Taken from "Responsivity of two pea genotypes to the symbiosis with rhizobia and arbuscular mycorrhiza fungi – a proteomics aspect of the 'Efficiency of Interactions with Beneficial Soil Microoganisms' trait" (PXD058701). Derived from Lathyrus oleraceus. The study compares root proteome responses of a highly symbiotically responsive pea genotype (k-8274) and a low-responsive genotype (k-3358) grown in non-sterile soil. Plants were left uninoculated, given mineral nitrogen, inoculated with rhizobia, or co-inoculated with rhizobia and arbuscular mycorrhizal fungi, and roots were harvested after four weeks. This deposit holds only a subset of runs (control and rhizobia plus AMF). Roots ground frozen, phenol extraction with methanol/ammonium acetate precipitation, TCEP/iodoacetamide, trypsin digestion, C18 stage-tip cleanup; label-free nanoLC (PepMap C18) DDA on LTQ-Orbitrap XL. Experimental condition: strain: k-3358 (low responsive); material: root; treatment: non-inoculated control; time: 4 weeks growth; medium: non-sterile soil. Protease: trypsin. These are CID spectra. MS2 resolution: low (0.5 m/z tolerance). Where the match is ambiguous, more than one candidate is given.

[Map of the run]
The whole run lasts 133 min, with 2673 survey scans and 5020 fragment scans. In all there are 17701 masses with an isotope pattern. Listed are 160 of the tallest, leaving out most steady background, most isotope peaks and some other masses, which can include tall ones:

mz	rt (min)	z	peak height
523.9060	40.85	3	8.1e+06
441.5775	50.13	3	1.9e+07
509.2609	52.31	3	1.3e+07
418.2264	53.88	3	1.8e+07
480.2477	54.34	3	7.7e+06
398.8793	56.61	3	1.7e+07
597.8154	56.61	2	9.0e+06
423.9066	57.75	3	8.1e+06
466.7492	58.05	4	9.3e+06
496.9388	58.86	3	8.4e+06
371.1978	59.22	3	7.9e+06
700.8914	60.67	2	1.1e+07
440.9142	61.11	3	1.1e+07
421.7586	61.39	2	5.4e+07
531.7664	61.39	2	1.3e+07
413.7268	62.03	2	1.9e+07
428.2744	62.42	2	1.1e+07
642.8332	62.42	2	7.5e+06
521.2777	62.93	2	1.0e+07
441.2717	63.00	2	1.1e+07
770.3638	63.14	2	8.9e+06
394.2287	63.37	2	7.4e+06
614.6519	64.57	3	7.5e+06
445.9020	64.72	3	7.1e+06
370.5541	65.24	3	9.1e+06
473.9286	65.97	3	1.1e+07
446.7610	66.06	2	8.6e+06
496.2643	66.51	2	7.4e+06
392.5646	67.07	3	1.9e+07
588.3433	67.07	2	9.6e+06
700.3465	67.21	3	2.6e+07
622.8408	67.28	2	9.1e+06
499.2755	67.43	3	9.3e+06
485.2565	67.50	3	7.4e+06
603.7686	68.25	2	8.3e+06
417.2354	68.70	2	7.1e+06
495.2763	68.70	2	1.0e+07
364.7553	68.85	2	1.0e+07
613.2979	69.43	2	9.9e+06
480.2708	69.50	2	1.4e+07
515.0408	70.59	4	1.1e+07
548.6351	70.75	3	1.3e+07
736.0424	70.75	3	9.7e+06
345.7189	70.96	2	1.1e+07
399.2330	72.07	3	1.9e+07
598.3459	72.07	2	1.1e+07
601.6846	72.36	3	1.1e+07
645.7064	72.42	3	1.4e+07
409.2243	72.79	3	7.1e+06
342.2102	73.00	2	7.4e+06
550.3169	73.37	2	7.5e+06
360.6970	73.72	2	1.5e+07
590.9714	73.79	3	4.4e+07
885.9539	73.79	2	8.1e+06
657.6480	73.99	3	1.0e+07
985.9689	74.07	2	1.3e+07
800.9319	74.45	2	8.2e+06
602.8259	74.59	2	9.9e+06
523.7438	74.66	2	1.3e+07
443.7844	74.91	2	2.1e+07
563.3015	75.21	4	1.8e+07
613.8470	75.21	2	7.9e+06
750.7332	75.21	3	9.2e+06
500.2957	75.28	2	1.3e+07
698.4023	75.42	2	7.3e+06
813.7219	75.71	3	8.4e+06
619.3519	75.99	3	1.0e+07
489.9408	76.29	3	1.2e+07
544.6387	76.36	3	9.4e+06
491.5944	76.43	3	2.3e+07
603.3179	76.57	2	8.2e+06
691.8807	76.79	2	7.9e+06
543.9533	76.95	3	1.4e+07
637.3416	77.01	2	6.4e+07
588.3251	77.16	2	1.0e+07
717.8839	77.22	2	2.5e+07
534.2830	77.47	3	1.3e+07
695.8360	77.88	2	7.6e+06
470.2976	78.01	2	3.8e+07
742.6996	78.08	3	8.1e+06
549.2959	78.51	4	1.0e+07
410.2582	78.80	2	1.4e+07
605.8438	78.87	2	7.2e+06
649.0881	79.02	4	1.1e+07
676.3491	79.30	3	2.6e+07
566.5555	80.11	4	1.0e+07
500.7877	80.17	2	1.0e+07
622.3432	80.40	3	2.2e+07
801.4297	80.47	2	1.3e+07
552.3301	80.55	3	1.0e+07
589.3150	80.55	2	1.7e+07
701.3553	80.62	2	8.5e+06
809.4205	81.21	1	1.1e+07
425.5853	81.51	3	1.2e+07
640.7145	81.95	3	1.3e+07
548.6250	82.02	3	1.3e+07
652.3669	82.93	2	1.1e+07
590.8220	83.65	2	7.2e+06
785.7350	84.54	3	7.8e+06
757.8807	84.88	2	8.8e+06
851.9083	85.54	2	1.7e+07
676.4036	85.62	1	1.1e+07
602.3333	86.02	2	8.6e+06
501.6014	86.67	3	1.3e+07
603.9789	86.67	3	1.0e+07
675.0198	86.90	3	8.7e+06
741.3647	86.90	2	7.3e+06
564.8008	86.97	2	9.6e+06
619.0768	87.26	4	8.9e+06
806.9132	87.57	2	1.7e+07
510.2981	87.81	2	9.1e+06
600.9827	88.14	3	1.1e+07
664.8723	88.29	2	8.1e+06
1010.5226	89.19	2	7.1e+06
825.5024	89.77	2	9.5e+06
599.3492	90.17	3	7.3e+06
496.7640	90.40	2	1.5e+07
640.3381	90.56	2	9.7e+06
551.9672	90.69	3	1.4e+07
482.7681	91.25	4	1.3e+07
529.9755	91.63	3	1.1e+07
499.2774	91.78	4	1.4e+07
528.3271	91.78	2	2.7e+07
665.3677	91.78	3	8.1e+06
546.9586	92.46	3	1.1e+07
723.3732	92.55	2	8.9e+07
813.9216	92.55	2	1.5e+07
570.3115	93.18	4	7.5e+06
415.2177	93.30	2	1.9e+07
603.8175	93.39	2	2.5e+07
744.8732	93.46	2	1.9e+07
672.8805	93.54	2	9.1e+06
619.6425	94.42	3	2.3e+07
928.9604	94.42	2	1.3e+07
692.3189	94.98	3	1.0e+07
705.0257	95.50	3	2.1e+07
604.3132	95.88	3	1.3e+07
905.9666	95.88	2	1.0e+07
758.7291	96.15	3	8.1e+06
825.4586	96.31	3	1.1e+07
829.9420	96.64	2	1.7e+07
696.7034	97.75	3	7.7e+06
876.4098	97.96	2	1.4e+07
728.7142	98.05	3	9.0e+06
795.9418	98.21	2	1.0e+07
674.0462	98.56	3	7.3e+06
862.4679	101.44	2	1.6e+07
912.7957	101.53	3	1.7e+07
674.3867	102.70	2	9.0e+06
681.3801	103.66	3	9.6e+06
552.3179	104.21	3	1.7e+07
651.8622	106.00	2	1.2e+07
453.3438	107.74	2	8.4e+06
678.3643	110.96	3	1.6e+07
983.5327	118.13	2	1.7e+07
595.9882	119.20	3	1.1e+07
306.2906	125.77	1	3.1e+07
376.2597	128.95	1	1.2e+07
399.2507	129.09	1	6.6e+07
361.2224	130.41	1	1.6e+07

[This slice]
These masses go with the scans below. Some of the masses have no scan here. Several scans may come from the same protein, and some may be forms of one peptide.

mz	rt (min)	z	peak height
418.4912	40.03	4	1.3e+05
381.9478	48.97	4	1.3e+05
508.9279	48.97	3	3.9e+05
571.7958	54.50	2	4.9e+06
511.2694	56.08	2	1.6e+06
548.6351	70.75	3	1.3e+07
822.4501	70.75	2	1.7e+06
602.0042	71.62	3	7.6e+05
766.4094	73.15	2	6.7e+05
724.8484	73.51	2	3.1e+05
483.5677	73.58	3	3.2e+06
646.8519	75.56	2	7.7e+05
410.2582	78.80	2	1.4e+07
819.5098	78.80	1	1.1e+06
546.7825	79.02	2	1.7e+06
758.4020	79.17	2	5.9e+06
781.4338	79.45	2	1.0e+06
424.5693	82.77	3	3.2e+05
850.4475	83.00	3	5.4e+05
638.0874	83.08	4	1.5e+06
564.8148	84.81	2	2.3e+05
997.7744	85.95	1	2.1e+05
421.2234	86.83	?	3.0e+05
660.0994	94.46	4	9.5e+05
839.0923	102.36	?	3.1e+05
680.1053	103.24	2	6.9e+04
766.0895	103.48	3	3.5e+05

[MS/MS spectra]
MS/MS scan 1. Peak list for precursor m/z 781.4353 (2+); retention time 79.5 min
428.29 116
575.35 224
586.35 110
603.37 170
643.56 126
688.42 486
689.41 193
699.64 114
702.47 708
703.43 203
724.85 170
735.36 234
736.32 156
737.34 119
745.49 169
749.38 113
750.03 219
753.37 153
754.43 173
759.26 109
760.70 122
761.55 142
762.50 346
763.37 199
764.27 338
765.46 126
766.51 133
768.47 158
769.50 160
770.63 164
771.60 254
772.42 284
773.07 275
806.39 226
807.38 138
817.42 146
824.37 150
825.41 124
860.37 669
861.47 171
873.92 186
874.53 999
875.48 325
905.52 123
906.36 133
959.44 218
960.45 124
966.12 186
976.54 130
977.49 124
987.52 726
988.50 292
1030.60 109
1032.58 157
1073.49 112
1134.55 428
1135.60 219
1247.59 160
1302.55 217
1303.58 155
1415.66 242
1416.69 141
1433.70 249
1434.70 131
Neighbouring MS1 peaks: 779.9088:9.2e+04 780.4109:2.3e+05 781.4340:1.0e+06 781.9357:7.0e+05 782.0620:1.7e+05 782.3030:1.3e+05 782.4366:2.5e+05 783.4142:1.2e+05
Possible identities: {"KGELFLGDVNTQLK": "very high, 99%"}
Marked peaks:
603.37 → y5
702.47 → y6
817.42 → y7
874.53 → y8
987.52 → y9
1134.55 → y10
1247.59 → y11
1433.70 → y13
428.29 → b4
575.35 → b5
688.42 → b6
745.49 → b7
860.37 → b8
959.44 → b9
1073.49 → b10
1302.55 → b12
1415.66 → b13
772.42 → p-H2O²⁺
689.41 → b6+i
703.43 → y6+i
861.47 → b8+i
875.48 → y8+i
960.45 → b9+i
988.50 → y9+i
1135.60 → y10+i
1303.58 → b12+i
1434.70 → y13+i

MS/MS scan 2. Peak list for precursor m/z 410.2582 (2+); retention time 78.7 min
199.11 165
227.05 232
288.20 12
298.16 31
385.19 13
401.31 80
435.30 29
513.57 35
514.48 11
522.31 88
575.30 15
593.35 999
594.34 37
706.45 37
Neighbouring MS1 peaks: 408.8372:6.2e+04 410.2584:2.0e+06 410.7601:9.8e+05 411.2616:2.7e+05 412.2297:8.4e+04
Possible identities: {"ILASFIR": "very high, 99%"}
Marked peaks:
288.20 → y2
435.30 → y3
522.31 → y4
593.35 → y5
706.45 → y6
227.05 → b2
298.16 → b3
385.19 → b4
575.30 → y5-H2O
199.11 → a2
401.31 → p-H2O²⁺
594.34 → y5+i

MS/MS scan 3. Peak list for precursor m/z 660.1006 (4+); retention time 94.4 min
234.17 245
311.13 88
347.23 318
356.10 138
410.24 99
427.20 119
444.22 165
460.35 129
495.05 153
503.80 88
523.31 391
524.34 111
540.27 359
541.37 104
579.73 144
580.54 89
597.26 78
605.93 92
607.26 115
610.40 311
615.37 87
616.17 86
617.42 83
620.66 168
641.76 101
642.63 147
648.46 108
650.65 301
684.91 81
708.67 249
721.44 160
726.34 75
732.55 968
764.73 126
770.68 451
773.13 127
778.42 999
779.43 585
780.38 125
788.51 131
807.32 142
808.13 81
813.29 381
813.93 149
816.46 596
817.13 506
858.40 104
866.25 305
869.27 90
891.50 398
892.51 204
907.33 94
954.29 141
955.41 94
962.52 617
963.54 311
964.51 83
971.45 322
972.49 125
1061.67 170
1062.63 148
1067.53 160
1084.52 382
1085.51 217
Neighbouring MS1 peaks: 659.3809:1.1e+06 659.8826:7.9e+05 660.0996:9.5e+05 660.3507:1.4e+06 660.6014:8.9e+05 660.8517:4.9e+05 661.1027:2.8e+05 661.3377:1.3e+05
Possible identities: {"TNAGTPTSHSGAKYGKPLIAVASSHGK": "moderate, 80%"}
Marked peaks:
540.27 → y11²⁺
778.42 → y15²⁺
813.93 → y16²⁺
605.93 → b13²⁺
708.67 → b22³⁺
410.24 → y4-H2O
726.34 → y22-NH3³⁺
427.20 → b5-H2O

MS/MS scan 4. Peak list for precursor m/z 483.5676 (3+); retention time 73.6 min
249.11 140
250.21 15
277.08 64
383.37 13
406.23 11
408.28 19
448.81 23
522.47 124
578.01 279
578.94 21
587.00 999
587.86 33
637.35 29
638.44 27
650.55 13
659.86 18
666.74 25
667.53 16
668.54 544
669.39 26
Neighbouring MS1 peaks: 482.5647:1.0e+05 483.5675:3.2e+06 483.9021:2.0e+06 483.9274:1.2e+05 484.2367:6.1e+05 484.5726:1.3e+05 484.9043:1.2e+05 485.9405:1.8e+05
Possible identities: {"LYEFMKNDNFK": "very high, 99%"}
Marked peaks:
637.35 → y5
448.81 → y7²⁺
522.47 → y8²⁺
587.00 → y9²⁺
668.54 → y10²⁺
249.11 → a2
578.01 → y9-H2O²⁺ or b9²⁺

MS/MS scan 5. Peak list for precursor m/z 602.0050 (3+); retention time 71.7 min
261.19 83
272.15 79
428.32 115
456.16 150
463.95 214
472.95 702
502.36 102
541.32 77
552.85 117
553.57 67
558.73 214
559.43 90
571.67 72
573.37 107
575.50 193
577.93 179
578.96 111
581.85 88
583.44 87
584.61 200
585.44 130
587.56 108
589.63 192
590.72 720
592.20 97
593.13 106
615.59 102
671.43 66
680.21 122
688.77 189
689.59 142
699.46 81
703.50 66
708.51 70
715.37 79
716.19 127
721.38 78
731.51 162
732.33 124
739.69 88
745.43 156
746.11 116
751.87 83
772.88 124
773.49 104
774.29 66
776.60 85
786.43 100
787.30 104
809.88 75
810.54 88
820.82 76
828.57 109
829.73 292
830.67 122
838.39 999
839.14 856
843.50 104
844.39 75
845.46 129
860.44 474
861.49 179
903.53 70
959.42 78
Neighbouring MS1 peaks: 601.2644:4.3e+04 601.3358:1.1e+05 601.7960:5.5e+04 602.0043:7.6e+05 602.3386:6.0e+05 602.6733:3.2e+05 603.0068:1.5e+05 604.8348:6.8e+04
Compared with scan 1, the neutral mass is about 242.14 Da heavier. Recurring here: that scan's b4, b8 and b9. Moved by the same mass: scan 1's y5 to 845.46 (y7 here).
Possible identities: {"KGELFLGDVNTQLKNK": "very high, 99%"}
Marked peaks:
261.19 → y2
502.36 → y4
731.51 → y6
845.46 → y7
472.95 → y8²⁺
615.59 → y11²⁺
809.88 → y14²⁺
838.39 → y15²⁺
428.32 → b4
860.44 → b8
959.42 → b9
708.51 → b13²⁺
671.43 → b6-NH3
745.43 → b7 or y13²⁺
829.73 → b15²⁺ or y15-H2O²⁺
861.49 → b8+i

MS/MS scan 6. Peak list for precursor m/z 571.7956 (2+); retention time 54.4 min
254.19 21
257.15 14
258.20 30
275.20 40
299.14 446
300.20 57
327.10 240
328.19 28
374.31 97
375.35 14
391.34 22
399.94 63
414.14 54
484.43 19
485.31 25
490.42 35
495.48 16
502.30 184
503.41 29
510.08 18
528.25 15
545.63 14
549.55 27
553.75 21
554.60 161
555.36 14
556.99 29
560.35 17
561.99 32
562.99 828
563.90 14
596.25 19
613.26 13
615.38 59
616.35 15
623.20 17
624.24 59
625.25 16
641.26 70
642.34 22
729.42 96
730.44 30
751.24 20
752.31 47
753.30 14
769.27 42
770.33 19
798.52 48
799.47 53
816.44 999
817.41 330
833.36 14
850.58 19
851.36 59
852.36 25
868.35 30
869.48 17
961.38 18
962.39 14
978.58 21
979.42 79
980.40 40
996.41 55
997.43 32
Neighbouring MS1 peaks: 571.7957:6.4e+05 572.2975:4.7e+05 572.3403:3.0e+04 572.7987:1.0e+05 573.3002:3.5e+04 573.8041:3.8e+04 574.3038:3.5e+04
Possible identities: {"YYSNLQVQK": "very high, 99%"}
Marked peaks:
275.20 → y2
374.31 → y3
502.30 → y4
615.38 → y5
729.42 → y6
816.44 → y7
490.42 → y8²⁺
327.10 → b2
414.14 → b3
641.26 → b5
769.27 → b6
868.35 → b7
996.41 → b8
258.20 → y2-NH3
485.31 → y4-NH3
798.52 → y7-H2O
799.47 → y7-NH3
624.24 → b5-NH3
752.31 → b6-NH3
851.36 → b7-NH3
978.58 → b8-H2O
299.14 → a2
562.99 → p-H2O²⁺
375.35 → y3+i
503.41 → y4+i
616.35 → y5+i
625.25 → b5-NH3+i
642.34 → b5+i
730.44 → y6+i
753.30 → b6-NH3+i
770.33 → b6+i
817.41 → y7+i
852.36 → b7-NH3+i
869.48 → b7+i
997.43 → b8+i

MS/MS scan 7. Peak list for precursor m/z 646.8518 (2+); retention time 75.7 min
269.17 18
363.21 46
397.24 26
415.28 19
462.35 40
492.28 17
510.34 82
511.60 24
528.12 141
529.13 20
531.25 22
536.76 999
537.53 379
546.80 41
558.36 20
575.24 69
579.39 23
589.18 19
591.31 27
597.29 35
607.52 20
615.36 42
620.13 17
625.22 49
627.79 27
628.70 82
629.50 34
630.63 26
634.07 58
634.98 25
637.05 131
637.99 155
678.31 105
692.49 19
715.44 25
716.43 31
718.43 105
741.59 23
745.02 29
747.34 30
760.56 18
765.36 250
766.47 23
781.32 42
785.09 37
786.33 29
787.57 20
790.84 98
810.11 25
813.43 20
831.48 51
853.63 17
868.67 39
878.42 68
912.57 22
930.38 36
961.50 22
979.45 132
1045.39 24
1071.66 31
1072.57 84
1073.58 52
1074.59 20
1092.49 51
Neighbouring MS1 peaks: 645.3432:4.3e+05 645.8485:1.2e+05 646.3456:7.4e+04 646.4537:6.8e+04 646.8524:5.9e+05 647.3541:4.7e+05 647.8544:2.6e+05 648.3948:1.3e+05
Possible identities: {"SLITISSEVDTK": "very high, 99%"}
Marked peaks:
363.21 → y3
462.35 → y4
591.31 → y5
678.31 → y6
765.36 → y7
878.42 → y8
979.45 → y9
1092.49 → y10
546.80 → y10²⁺
415.28 → b4
615.36 → b6
831.48 → b8
930.38 → b9
1045.39 → b10
747.34 → y7-H2O
961.50 → y9-H2O
397.24 → b4-H2O
510.34 → b5-H2O
597.29 → b6-H2O
813.43 → b8-H2O
912.57 → b9-H2O
637.99 → p-H2O²⁺
766.47 → y7+i

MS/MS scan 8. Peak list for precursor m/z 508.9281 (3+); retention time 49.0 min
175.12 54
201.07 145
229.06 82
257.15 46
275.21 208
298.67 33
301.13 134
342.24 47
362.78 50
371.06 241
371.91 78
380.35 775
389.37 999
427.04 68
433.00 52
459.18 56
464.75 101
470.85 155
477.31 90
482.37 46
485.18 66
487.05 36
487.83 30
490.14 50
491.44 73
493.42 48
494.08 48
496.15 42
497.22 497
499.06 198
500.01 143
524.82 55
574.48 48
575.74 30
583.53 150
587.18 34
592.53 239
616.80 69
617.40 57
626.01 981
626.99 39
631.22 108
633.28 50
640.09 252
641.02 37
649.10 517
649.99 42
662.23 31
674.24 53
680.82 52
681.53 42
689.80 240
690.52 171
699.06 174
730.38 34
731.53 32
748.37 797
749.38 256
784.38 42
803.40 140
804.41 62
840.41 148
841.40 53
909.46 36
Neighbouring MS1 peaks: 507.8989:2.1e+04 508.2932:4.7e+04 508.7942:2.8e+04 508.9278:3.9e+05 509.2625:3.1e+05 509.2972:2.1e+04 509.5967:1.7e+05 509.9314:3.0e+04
Possible identities: {"DLLYKDYHSDKK": "very high, 98%"}
Marked peaks:
275.21 → y2
477.31 → y4
389.37 → y6²⁺
592.53 → y9²⁺
649.10 → y10²⁺
470.85 → y11³⁺
229.06 → b2
342.24 → b3
633.28 → b5
748.37 → b6
524.82 → b8²⁺
626.01 → b10²⁺
689.80 → b11²⁺
257.15 → y2-H2O
380.35 → y6-H2O²⁺
583.53 → y9-H2O²⁺
730.38 → b6-H2O
201.07 → a2
749.38 → b6+i

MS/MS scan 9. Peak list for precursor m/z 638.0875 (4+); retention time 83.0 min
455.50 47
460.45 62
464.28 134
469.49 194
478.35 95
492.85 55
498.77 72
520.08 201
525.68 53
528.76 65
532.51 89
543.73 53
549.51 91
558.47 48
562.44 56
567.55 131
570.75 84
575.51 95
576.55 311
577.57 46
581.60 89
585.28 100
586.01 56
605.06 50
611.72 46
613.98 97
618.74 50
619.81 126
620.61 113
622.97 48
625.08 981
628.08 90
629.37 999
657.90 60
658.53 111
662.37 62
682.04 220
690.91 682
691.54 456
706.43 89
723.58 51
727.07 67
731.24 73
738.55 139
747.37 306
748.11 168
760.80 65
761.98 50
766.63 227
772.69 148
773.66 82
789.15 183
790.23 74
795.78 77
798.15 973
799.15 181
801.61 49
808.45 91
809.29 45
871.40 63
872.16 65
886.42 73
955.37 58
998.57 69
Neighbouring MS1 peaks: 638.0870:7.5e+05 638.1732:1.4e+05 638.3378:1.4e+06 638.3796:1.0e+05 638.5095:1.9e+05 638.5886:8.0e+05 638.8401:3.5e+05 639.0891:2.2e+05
Possible identities: {"FSTKENTFTLGTQHALDPLTTVK": "very high, 99%"}
Marked peaks:
658.53 → y6
886.42 → y8
662.37 → y12²⁺
690.91 → y13²⁺
747.37 → y14²⁺
798.15 → y15²⁺
532.51 → y15³⁺
581.60 → y16³⁺
772.69 → y21³⁺
464.28 → b4
808.45 → b7
955.37 → b8
478.35 → b8²⁺
585.28 → b10²⁺
613.98 → b11²⁺
809.29 → b7+i

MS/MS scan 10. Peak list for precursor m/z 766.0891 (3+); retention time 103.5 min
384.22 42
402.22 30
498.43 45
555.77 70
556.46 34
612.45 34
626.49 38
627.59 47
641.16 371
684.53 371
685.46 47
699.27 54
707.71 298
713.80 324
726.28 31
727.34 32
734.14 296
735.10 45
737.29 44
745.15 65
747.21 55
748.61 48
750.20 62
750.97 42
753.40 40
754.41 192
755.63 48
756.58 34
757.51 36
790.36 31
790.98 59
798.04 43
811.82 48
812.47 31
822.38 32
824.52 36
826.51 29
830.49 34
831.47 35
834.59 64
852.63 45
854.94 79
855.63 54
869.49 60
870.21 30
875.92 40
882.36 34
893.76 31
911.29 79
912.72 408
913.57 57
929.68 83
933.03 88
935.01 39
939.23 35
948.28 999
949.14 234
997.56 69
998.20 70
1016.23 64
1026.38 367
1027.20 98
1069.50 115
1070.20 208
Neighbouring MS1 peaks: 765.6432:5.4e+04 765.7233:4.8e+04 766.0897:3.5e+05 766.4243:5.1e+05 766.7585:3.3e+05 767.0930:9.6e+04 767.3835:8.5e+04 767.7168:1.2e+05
Possible identities: {"SASGVADELVSGIDQLKPQIIR": "very high, 99%"}
Marked peaks:
754.41 → y6
641.16 → y11²⁺
734.14 → y13²⁺
912.72 → y16²⁺
997.56 → y18²⁺
1026.38 → y19²⁺
1069.50 → y20²⁺
713.80 → y20³⁺
402.22 → b5
929.68 → b10
699.27 → b8-H2O
684.53 → y12²⁺ or y19³⁺
707.71 → y20-H2O³⁺ or y20-NH3³⁺
948.28 → y17²⁺ or b19²⁺

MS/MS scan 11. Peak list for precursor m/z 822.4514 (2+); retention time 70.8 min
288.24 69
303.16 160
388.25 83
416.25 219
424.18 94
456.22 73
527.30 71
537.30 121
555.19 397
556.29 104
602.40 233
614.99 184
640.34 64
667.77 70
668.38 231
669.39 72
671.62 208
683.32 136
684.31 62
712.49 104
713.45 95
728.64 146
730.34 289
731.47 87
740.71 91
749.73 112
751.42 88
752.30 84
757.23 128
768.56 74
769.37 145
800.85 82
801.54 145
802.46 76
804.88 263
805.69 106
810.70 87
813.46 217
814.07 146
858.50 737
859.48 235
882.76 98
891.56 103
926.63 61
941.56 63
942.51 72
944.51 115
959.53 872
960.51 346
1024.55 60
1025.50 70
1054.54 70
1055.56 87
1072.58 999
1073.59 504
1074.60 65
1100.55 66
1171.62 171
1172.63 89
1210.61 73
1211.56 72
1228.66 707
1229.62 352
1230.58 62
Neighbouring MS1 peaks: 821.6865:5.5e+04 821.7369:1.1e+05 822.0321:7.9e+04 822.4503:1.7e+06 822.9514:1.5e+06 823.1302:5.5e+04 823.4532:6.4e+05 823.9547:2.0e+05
Possible identities: {"MGNIGVLTGAQGEIRK": "very high, 99%"}
Marked peaks:
602.40 → y5
730.34 → y6
801.54 → y7
858.50 → y8
959.53 → y9
1072.58 → y10
1171.62 → y11
1228.66 → y12
614.99 → y12²⁺
671.62 → y13²⁺
728.64 → y14²⁺
527.30 → y4-H2O
712.49 → y6-H2O
941.56 → y9-H2O
942.51 → y9-NH3
1054.54 → y10-H2O
1055.56 → y10-NH3
456.22 → b5-NH3
555.19 → b6-NH3
668.38 → b7-NH3
769.37 → b8-NH3
1024.55 → b11-H2O
1025.50 → b11-NH3
388.25 → a4
303.16 → b3 or y2
416.25 → y3 or b4
813.46 → p-H2O²⁺
556.29 → b6-NH3+i
669.39 → b7-NH3+i
731.47 → y6+i
802.46 → y7+i
859.48 → y8+i
960.51 → y9+i
1073.59 → y10+i
1172.63 → y11+i
1229.62 → y12+i

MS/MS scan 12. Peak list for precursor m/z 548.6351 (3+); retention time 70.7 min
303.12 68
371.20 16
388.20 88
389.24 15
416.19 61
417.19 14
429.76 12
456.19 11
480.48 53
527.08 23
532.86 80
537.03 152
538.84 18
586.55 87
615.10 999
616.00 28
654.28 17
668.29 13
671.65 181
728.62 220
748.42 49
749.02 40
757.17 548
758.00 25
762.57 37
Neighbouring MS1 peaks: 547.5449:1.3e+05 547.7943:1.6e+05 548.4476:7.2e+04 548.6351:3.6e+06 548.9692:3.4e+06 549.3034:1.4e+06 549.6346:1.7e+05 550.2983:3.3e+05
Possible identities: {"MGNIGVLTGAQGEIRK": "very high, 99%"}
Marked peaks:
537.03 → y10²⁺
586.55 → y11²⁺
728.62 → y14²⁺
757.17 → y15²⁺
388.20 → a4
615.10 → y12²⁺ or b13²⁺
671.65 → y13²⁺ or b14²⁺

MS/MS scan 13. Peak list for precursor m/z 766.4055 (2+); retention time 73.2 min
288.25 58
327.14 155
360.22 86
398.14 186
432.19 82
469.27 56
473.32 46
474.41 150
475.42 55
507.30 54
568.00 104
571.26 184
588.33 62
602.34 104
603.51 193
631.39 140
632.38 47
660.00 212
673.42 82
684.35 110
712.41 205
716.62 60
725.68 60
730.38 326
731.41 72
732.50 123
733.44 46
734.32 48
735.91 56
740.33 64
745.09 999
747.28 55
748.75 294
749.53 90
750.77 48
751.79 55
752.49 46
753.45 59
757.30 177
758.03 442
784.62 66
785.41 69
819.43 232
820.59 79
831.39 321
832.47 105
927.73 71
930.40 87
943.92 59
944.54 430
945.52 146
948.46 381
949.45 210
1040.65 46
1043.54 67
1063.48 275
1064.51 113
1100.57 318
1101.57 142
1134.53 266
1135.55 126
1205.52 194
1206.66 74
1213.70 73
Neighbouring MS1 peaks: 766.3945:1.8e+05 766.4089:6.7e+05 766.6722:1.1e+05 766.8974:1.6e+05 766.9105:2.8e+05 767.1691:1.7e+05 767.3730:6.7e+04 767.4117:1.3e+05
Possible identities: {"M[+15.9949]GNIGVLTGAQGEIR": "high, 90%"}
Marked peaks:
288.25 → y2
474.41 → y4
602.34 → y5
673.42 → y6
730.38 → y7
831.39 → y8
944.54 → y9
1043.54 → y10
1100.57 → y11
1213.70 → y12
432.19 → b4
588.33 → b6
930.40 → b10
712.41 → y7-H2O
571.26 → b6-NH3
684.35 → b7-NH3
785.41 → b8-NH3
1040.65 → b11-H2O
757.30 → p-H2O²⁺
475.42 → y4+i
731.41 → y7+i
832.47 → y8+i
945.52 → y9+i
1101.57 → y11+i

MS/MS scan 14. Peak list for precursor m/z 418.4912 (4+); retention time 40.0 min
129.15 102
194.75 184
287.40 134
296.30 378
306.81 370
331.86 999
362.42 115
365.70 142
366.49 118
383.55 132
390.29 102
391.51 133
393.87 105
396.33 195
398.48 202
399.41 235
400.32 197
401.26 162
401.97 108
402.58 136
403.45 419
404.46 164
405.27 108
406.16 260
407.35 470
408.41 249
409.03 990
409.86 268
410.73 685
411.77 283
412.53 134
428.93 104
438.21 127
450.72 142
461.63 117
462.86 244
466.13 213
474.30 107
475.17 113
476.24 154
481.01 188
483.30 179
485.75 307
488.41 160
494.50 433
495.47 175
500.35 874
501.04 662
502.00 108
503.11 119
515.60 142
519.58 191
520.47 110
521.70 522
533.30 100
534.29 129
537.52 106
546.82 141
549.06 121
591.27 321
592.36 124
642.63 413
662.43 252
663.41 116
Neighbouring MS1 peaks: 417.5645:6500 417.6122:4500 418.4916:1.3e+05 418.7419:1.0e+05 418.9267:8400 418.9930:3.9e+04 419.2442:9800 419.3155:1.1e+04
Possible identities: no confident match

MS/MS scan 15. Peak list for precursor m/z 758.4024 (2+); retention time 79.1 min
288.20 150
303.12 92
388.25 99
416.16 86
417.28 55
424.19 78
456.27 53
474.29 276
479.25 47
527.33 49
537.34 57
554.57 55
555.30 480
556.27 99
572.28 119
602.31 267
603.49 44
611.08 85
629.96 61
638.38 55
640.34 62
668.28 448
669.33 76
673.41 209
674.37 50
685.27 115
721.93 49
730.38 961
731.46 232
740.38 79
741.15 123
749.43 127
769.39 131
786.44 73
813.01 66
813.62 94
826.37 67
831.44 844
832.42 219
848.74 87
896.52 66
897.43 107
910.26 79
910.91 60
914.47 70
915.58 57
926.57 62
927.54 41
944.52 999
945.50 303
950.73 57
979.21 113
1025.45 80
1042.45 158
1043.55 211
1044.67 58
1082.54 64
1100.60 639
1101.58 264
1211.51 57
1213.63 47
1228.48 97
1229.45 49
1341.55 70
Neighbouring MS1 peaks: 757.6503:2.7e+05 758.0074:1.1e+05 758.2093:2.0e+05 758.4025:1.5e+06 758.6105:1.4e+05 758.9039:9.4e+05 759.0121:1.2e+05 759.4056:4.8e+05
Against scan 13, the neutral mass is about 16.01 Da lighter. Shared peaks include scan 13's y5, y6, y7, y8, y9, y10, y11 and y12. Shifted by that mass: that scan's b4 to 416.16, b6 to 572.28, b10 to 914.47.
Possible identities: {"MGNIGVLTGAQGEIR": "very high, 99%"}
Marked peaks:
288.20 → y2
417.28 → y3
474.29 → y4
602.31 → y5
673.41 → y6
730.38 → y7
831.44 → y8
944.52 → y9
1043.55 → y10
1100.60 → y11
1213.63 → y12
303.12 → b3
416.16 → b4
572.28 → b6
685.27 → b7
786.44 → b8
914.47 → b10
1042.45 → b11
1228.48 → b13
1341.55 → b14
926.57 → y9-H2O
555.30 → b6-NH3
668.28 → b7-NH3
769.39 → b8-NH3
826.37 → b9-NH3
896.52 → b10-H2O
897.43 → b10-NH3
1211.51 → b13-NH3
388.25 → a4
749.43 → p-H2O²⁺
556.27 → b6-NH3+i
603.49 → y5+i
669.33 → b7-NH3+i
674.37 → y6+i
731.46 → y7+i
832.42 → y8+i
945.50 → y9+i
1044.67 → y10+i
1101.58 → y11+i
1229.45 → b13+i

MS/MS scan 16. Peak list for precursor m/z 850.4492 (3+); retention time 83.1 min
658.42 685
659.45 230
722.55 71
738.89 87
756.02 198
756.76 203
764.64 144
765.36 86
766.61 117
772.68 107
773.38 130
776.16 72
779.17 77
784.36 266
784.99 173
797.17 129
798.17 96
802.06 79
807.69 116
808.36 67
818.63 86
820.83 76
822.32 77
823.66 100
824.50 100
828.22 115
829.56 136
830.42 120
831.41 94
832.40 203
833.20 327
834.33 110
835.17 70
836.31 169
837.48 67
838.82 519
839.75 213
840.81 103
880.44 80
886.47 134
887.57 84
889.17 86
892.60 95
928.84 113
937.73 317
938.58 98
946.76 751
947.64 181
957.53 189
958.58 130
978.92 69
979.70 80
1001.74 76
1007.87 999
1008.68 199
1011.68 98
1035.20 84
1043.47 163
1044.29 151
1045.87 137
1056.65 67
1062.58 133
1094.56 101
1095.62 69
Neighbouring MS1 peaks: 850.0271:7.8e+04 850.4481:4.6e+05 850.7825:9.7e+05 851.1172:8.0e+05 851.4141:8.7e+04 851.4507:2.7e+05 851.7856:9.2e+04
Same neutral mass as scan 9, at another charge and at about the same time. Recurring here: that scan's b7, y6 and y8.
Possible identities: {"FSTKENTFTLGTQHALDPLTTVK": "high, 90%"}
Marked peaks:
658.42 → y6
773.38 → y7
886.47 → y8
957.53 → y9
1094.56 → y10
978.92 → y18²⁺
1043.47 → y19²⁺
808.36 → b7
1056.65 → b9
832.40 → b15²⁺
889.17 → b16²⁺
946.76 → b17²⁺
659.45 → y6+i
887.57 → y8+i
958.58 → y9+i
1095.62 → y10+i

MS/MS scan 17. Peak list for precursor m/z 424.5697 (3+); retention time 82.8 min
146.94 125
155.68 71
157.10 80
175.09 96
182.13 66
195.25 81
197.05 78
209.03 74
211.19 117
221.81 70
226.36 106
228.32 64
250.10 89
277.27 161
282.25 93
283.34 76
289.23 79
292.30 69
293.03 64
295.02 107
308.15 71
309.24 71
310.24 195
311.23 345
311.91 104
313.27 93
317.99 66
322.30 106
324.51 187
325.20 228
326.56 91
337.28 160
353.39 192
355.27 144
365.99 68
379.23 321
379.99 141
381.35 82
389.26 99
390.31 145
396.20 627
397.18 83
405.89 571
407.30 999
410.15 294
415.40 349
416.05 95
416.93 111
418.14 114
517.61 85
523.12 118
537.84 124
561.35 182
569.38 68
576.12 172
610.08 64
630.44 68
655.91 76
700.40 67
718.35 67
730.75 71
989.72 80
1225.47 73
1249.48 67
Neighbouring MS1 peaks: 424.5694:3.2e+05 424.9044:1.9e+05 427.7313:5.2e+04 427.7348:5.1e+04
Possible identities: unassigned

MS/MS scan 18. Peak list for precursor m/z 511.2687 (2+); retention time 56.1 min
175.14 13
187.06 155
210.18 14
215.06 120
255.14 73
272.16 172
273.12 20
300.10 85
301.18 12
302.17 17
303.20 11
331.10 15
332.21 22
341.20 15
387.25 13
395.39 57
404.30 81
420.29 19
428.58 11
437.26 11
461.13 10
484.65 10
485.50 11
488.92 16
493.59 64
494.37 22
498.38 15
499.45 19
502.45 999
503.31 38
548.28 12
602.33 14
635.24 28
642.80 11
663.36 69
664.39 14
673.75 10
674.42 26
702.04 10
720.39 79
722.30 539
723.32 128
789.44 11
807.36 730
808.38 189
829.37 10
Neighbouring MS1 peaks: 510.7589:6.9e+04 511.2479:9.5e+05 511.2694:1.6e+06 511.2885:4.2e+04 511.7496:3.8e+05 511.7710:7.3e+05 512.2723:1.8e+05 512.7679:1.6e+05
Possible identities: {"TLSGPEYVR": "very high, 99%"}
Marked peaks:
663.36 → y5
332.21 → y5²⁺
807.36 → y7
404.30 → y7²⁺
215.06 → b2
395.39 → y7-H2O²⁺
187.06 → a2
502.45 → p-H2O²⁺
664.39 → y5+i
808.38 → y7+i

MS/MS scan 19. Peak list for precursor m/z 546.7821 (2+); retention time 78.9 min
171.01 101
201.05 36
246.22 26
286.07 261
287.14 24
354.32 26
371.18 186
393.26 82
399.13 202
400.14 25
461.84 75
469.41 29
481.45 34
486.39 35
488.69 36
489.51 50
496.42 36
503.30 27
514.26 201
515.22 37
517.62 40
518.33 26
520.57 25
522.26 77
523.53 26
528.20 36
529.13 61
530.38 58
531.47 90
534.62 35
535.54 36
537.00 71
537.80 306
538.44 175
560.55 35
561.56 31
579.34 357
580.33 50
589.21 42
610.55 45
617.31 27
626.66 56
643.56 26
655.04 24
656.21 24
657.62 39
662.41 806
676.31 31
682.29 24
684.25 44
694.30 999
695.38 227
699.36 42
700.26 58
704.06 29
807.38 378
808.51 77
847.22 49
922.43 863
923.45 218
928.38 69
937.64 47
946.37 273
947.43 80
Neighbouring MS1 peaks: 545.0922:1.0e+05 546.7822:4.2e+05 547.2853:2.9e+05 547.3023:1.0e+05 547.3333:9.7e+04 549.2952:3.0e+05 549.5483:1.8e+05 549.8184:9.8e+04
Possible identities: {"GLDIDGEFVK": "very high, 99%"}
Marked peaks:
246.22 → y2
393.26 → y3
522.26 → y4
579.34 → y5
694.30 → y6
807.38 → y7
922.43 → y8
171.01 → b2
286.07 → b3
399.13 → b4
514.26 → b5
700.26 → b7
946.37 → b9
676.31 → y6-H2O
682.29 → b7-H2O
928.38 → b9-H2O
371.18 → a4
537.80 → p-H2O²⁺
400.14 → b4+i
515.22 → b5+i
580.33 → y5+i
695.38 → y6+i
808.51 → y7+i
923.45 → y8+i
947.43 → b9+i

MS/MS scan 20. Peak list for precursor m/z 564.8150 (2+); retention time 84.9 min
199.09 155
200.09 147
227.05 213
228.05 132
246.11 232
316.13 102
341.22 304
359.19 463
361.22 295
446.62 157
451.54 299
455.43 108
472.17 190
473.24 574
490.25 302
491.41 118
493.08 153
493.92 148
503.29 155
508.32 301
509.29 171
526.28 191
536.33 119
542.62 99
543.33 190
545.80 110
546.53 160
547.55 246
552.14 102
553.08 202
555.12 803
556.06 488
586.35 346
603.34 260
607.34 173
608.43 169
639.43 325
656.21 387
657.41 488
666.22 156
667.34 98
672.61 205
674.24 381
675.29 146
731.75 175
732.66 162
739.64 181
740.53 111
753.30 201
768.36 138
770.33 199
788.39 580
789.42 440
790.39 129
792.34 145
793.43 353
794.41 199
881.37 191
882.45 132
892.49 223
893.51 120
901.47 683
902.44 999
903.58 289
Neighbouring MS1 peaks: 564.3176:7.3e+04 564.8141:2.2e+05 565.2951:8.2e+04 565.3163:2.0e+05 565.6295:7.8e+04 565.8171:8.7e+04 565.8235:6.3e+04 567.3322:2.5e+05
Possible identities: {"NILMALNPSR": "very high, 99%"}
Marked peaks:
359.19 → y3
473.24 → y4
586.35 → y5
657.41 → y6
788.39 → y7
901.47 → y8
341.22 → b3
472.17 → b4
543.33 → b5
770.33 → b7
526.28 → b5-NH3

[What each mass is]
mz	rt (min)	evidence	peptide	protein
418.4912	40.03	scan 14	unknown	-
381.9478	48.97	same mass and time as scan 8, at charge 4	DLLYKDYHSDKK	POR1
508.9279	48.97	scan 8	DLLYKDYHSDKK	POR1
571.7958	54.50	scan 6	YYSNLQVQK	Peroxidase (A0A9D5GZU2)
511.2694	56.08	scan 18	TLSGPEYVR	Chalcone-flavonone isomerase family protein (A0A9D5A8K2)
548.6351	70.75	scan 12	MGNIGVLTGAQGEIRK	Peroxidase (A0A9D5GZU2)
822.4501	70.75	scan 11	MGNIGVLTGAQGEIRK	Peroxidase (A0A9D5GZU2)
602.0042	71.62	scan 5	KGELFLGDVNTQLKNK	POR1
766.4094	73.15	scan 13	M[+15.9949]GNIGVLTGAQGEIR	Peroxidase (A0A9D5GZU2)
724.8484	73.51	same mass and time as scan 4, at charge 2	LYEFMKNDNFK	Chalcone-flavonone isomerase family protein (A0A9D5A8K2)
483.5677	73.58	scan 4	LYEFMKNDNFK	Chalcone-flavonone isomerase family protein (A0A9D5A8K2)
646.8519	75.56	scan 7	SLITISSEVDTK	POR1
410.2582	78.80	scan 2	ILASFIR	Peroxidase (A0A9D5GZU2)
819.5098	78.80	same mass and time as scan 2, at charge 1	ILASFIR	Peroxidase (A0A9D5GZU2)
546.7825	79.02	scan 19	GLDIDGEFVK	Chalcone-flavonone isomerase family protein (A0A9D5A8K2)
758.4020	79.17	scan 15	MGNIGVLTGAQGEIR	Peroxidase (A0A9D5GZU2)
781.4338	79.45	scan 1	KGELFLGDVNTQLK	POR1
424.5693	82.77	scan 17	unknown	-
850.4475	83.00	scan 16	FSTKENTFTLGTQHALDPLTTVK	POR1
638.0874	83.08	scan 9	FSTKENTFTLGTQHALDPLTTVK	POR1
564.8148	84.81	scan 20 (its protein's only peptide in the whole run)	NILMALNPSR	Prohibitin (A0A9D4X0K8) (rests on one peptide)
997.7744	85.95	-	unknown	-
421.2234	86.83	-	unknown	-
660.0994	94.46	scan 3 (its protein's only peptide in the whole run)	TNAGTPTSHSGAKYGKPLIAVASSHGK (uncertain)	Protein LHY (A0A9D4XMC2), if the peptide is right (rests on one peptide)
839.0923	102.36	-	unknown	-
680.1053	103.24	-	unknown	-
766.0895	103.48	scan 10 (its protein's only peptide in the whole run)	SASGVADELVSGIDQLKPQIIR	Villin-4 (A0A9D5GYM0) (rests on one peptide)

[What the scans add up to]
- Scans 1, 5, 7, 8, 9 and 16: 5 peptides of Outer plastidial membrane protein porin (POR1, P42054). These scans cover residues 17-28, 48-63, 206-228 and 249-260 of its 276 residues.
- Scans 2, 6, 11, 12, 13 and 15: 4 peptides of Peroxidase (KIW84_014612, A0A9D5GZU2). These scans cover residues 60-66, 260-268 and 310-325 of its 353 residues.
- Scans 4, 18 and 19: 3 peptides of Chalcone-flavonone isomerase family protein (KIW84_066408, A0A9D5A8K2). These scans cover residues 39-48, 102-110 and 211-221 of its 224 residues.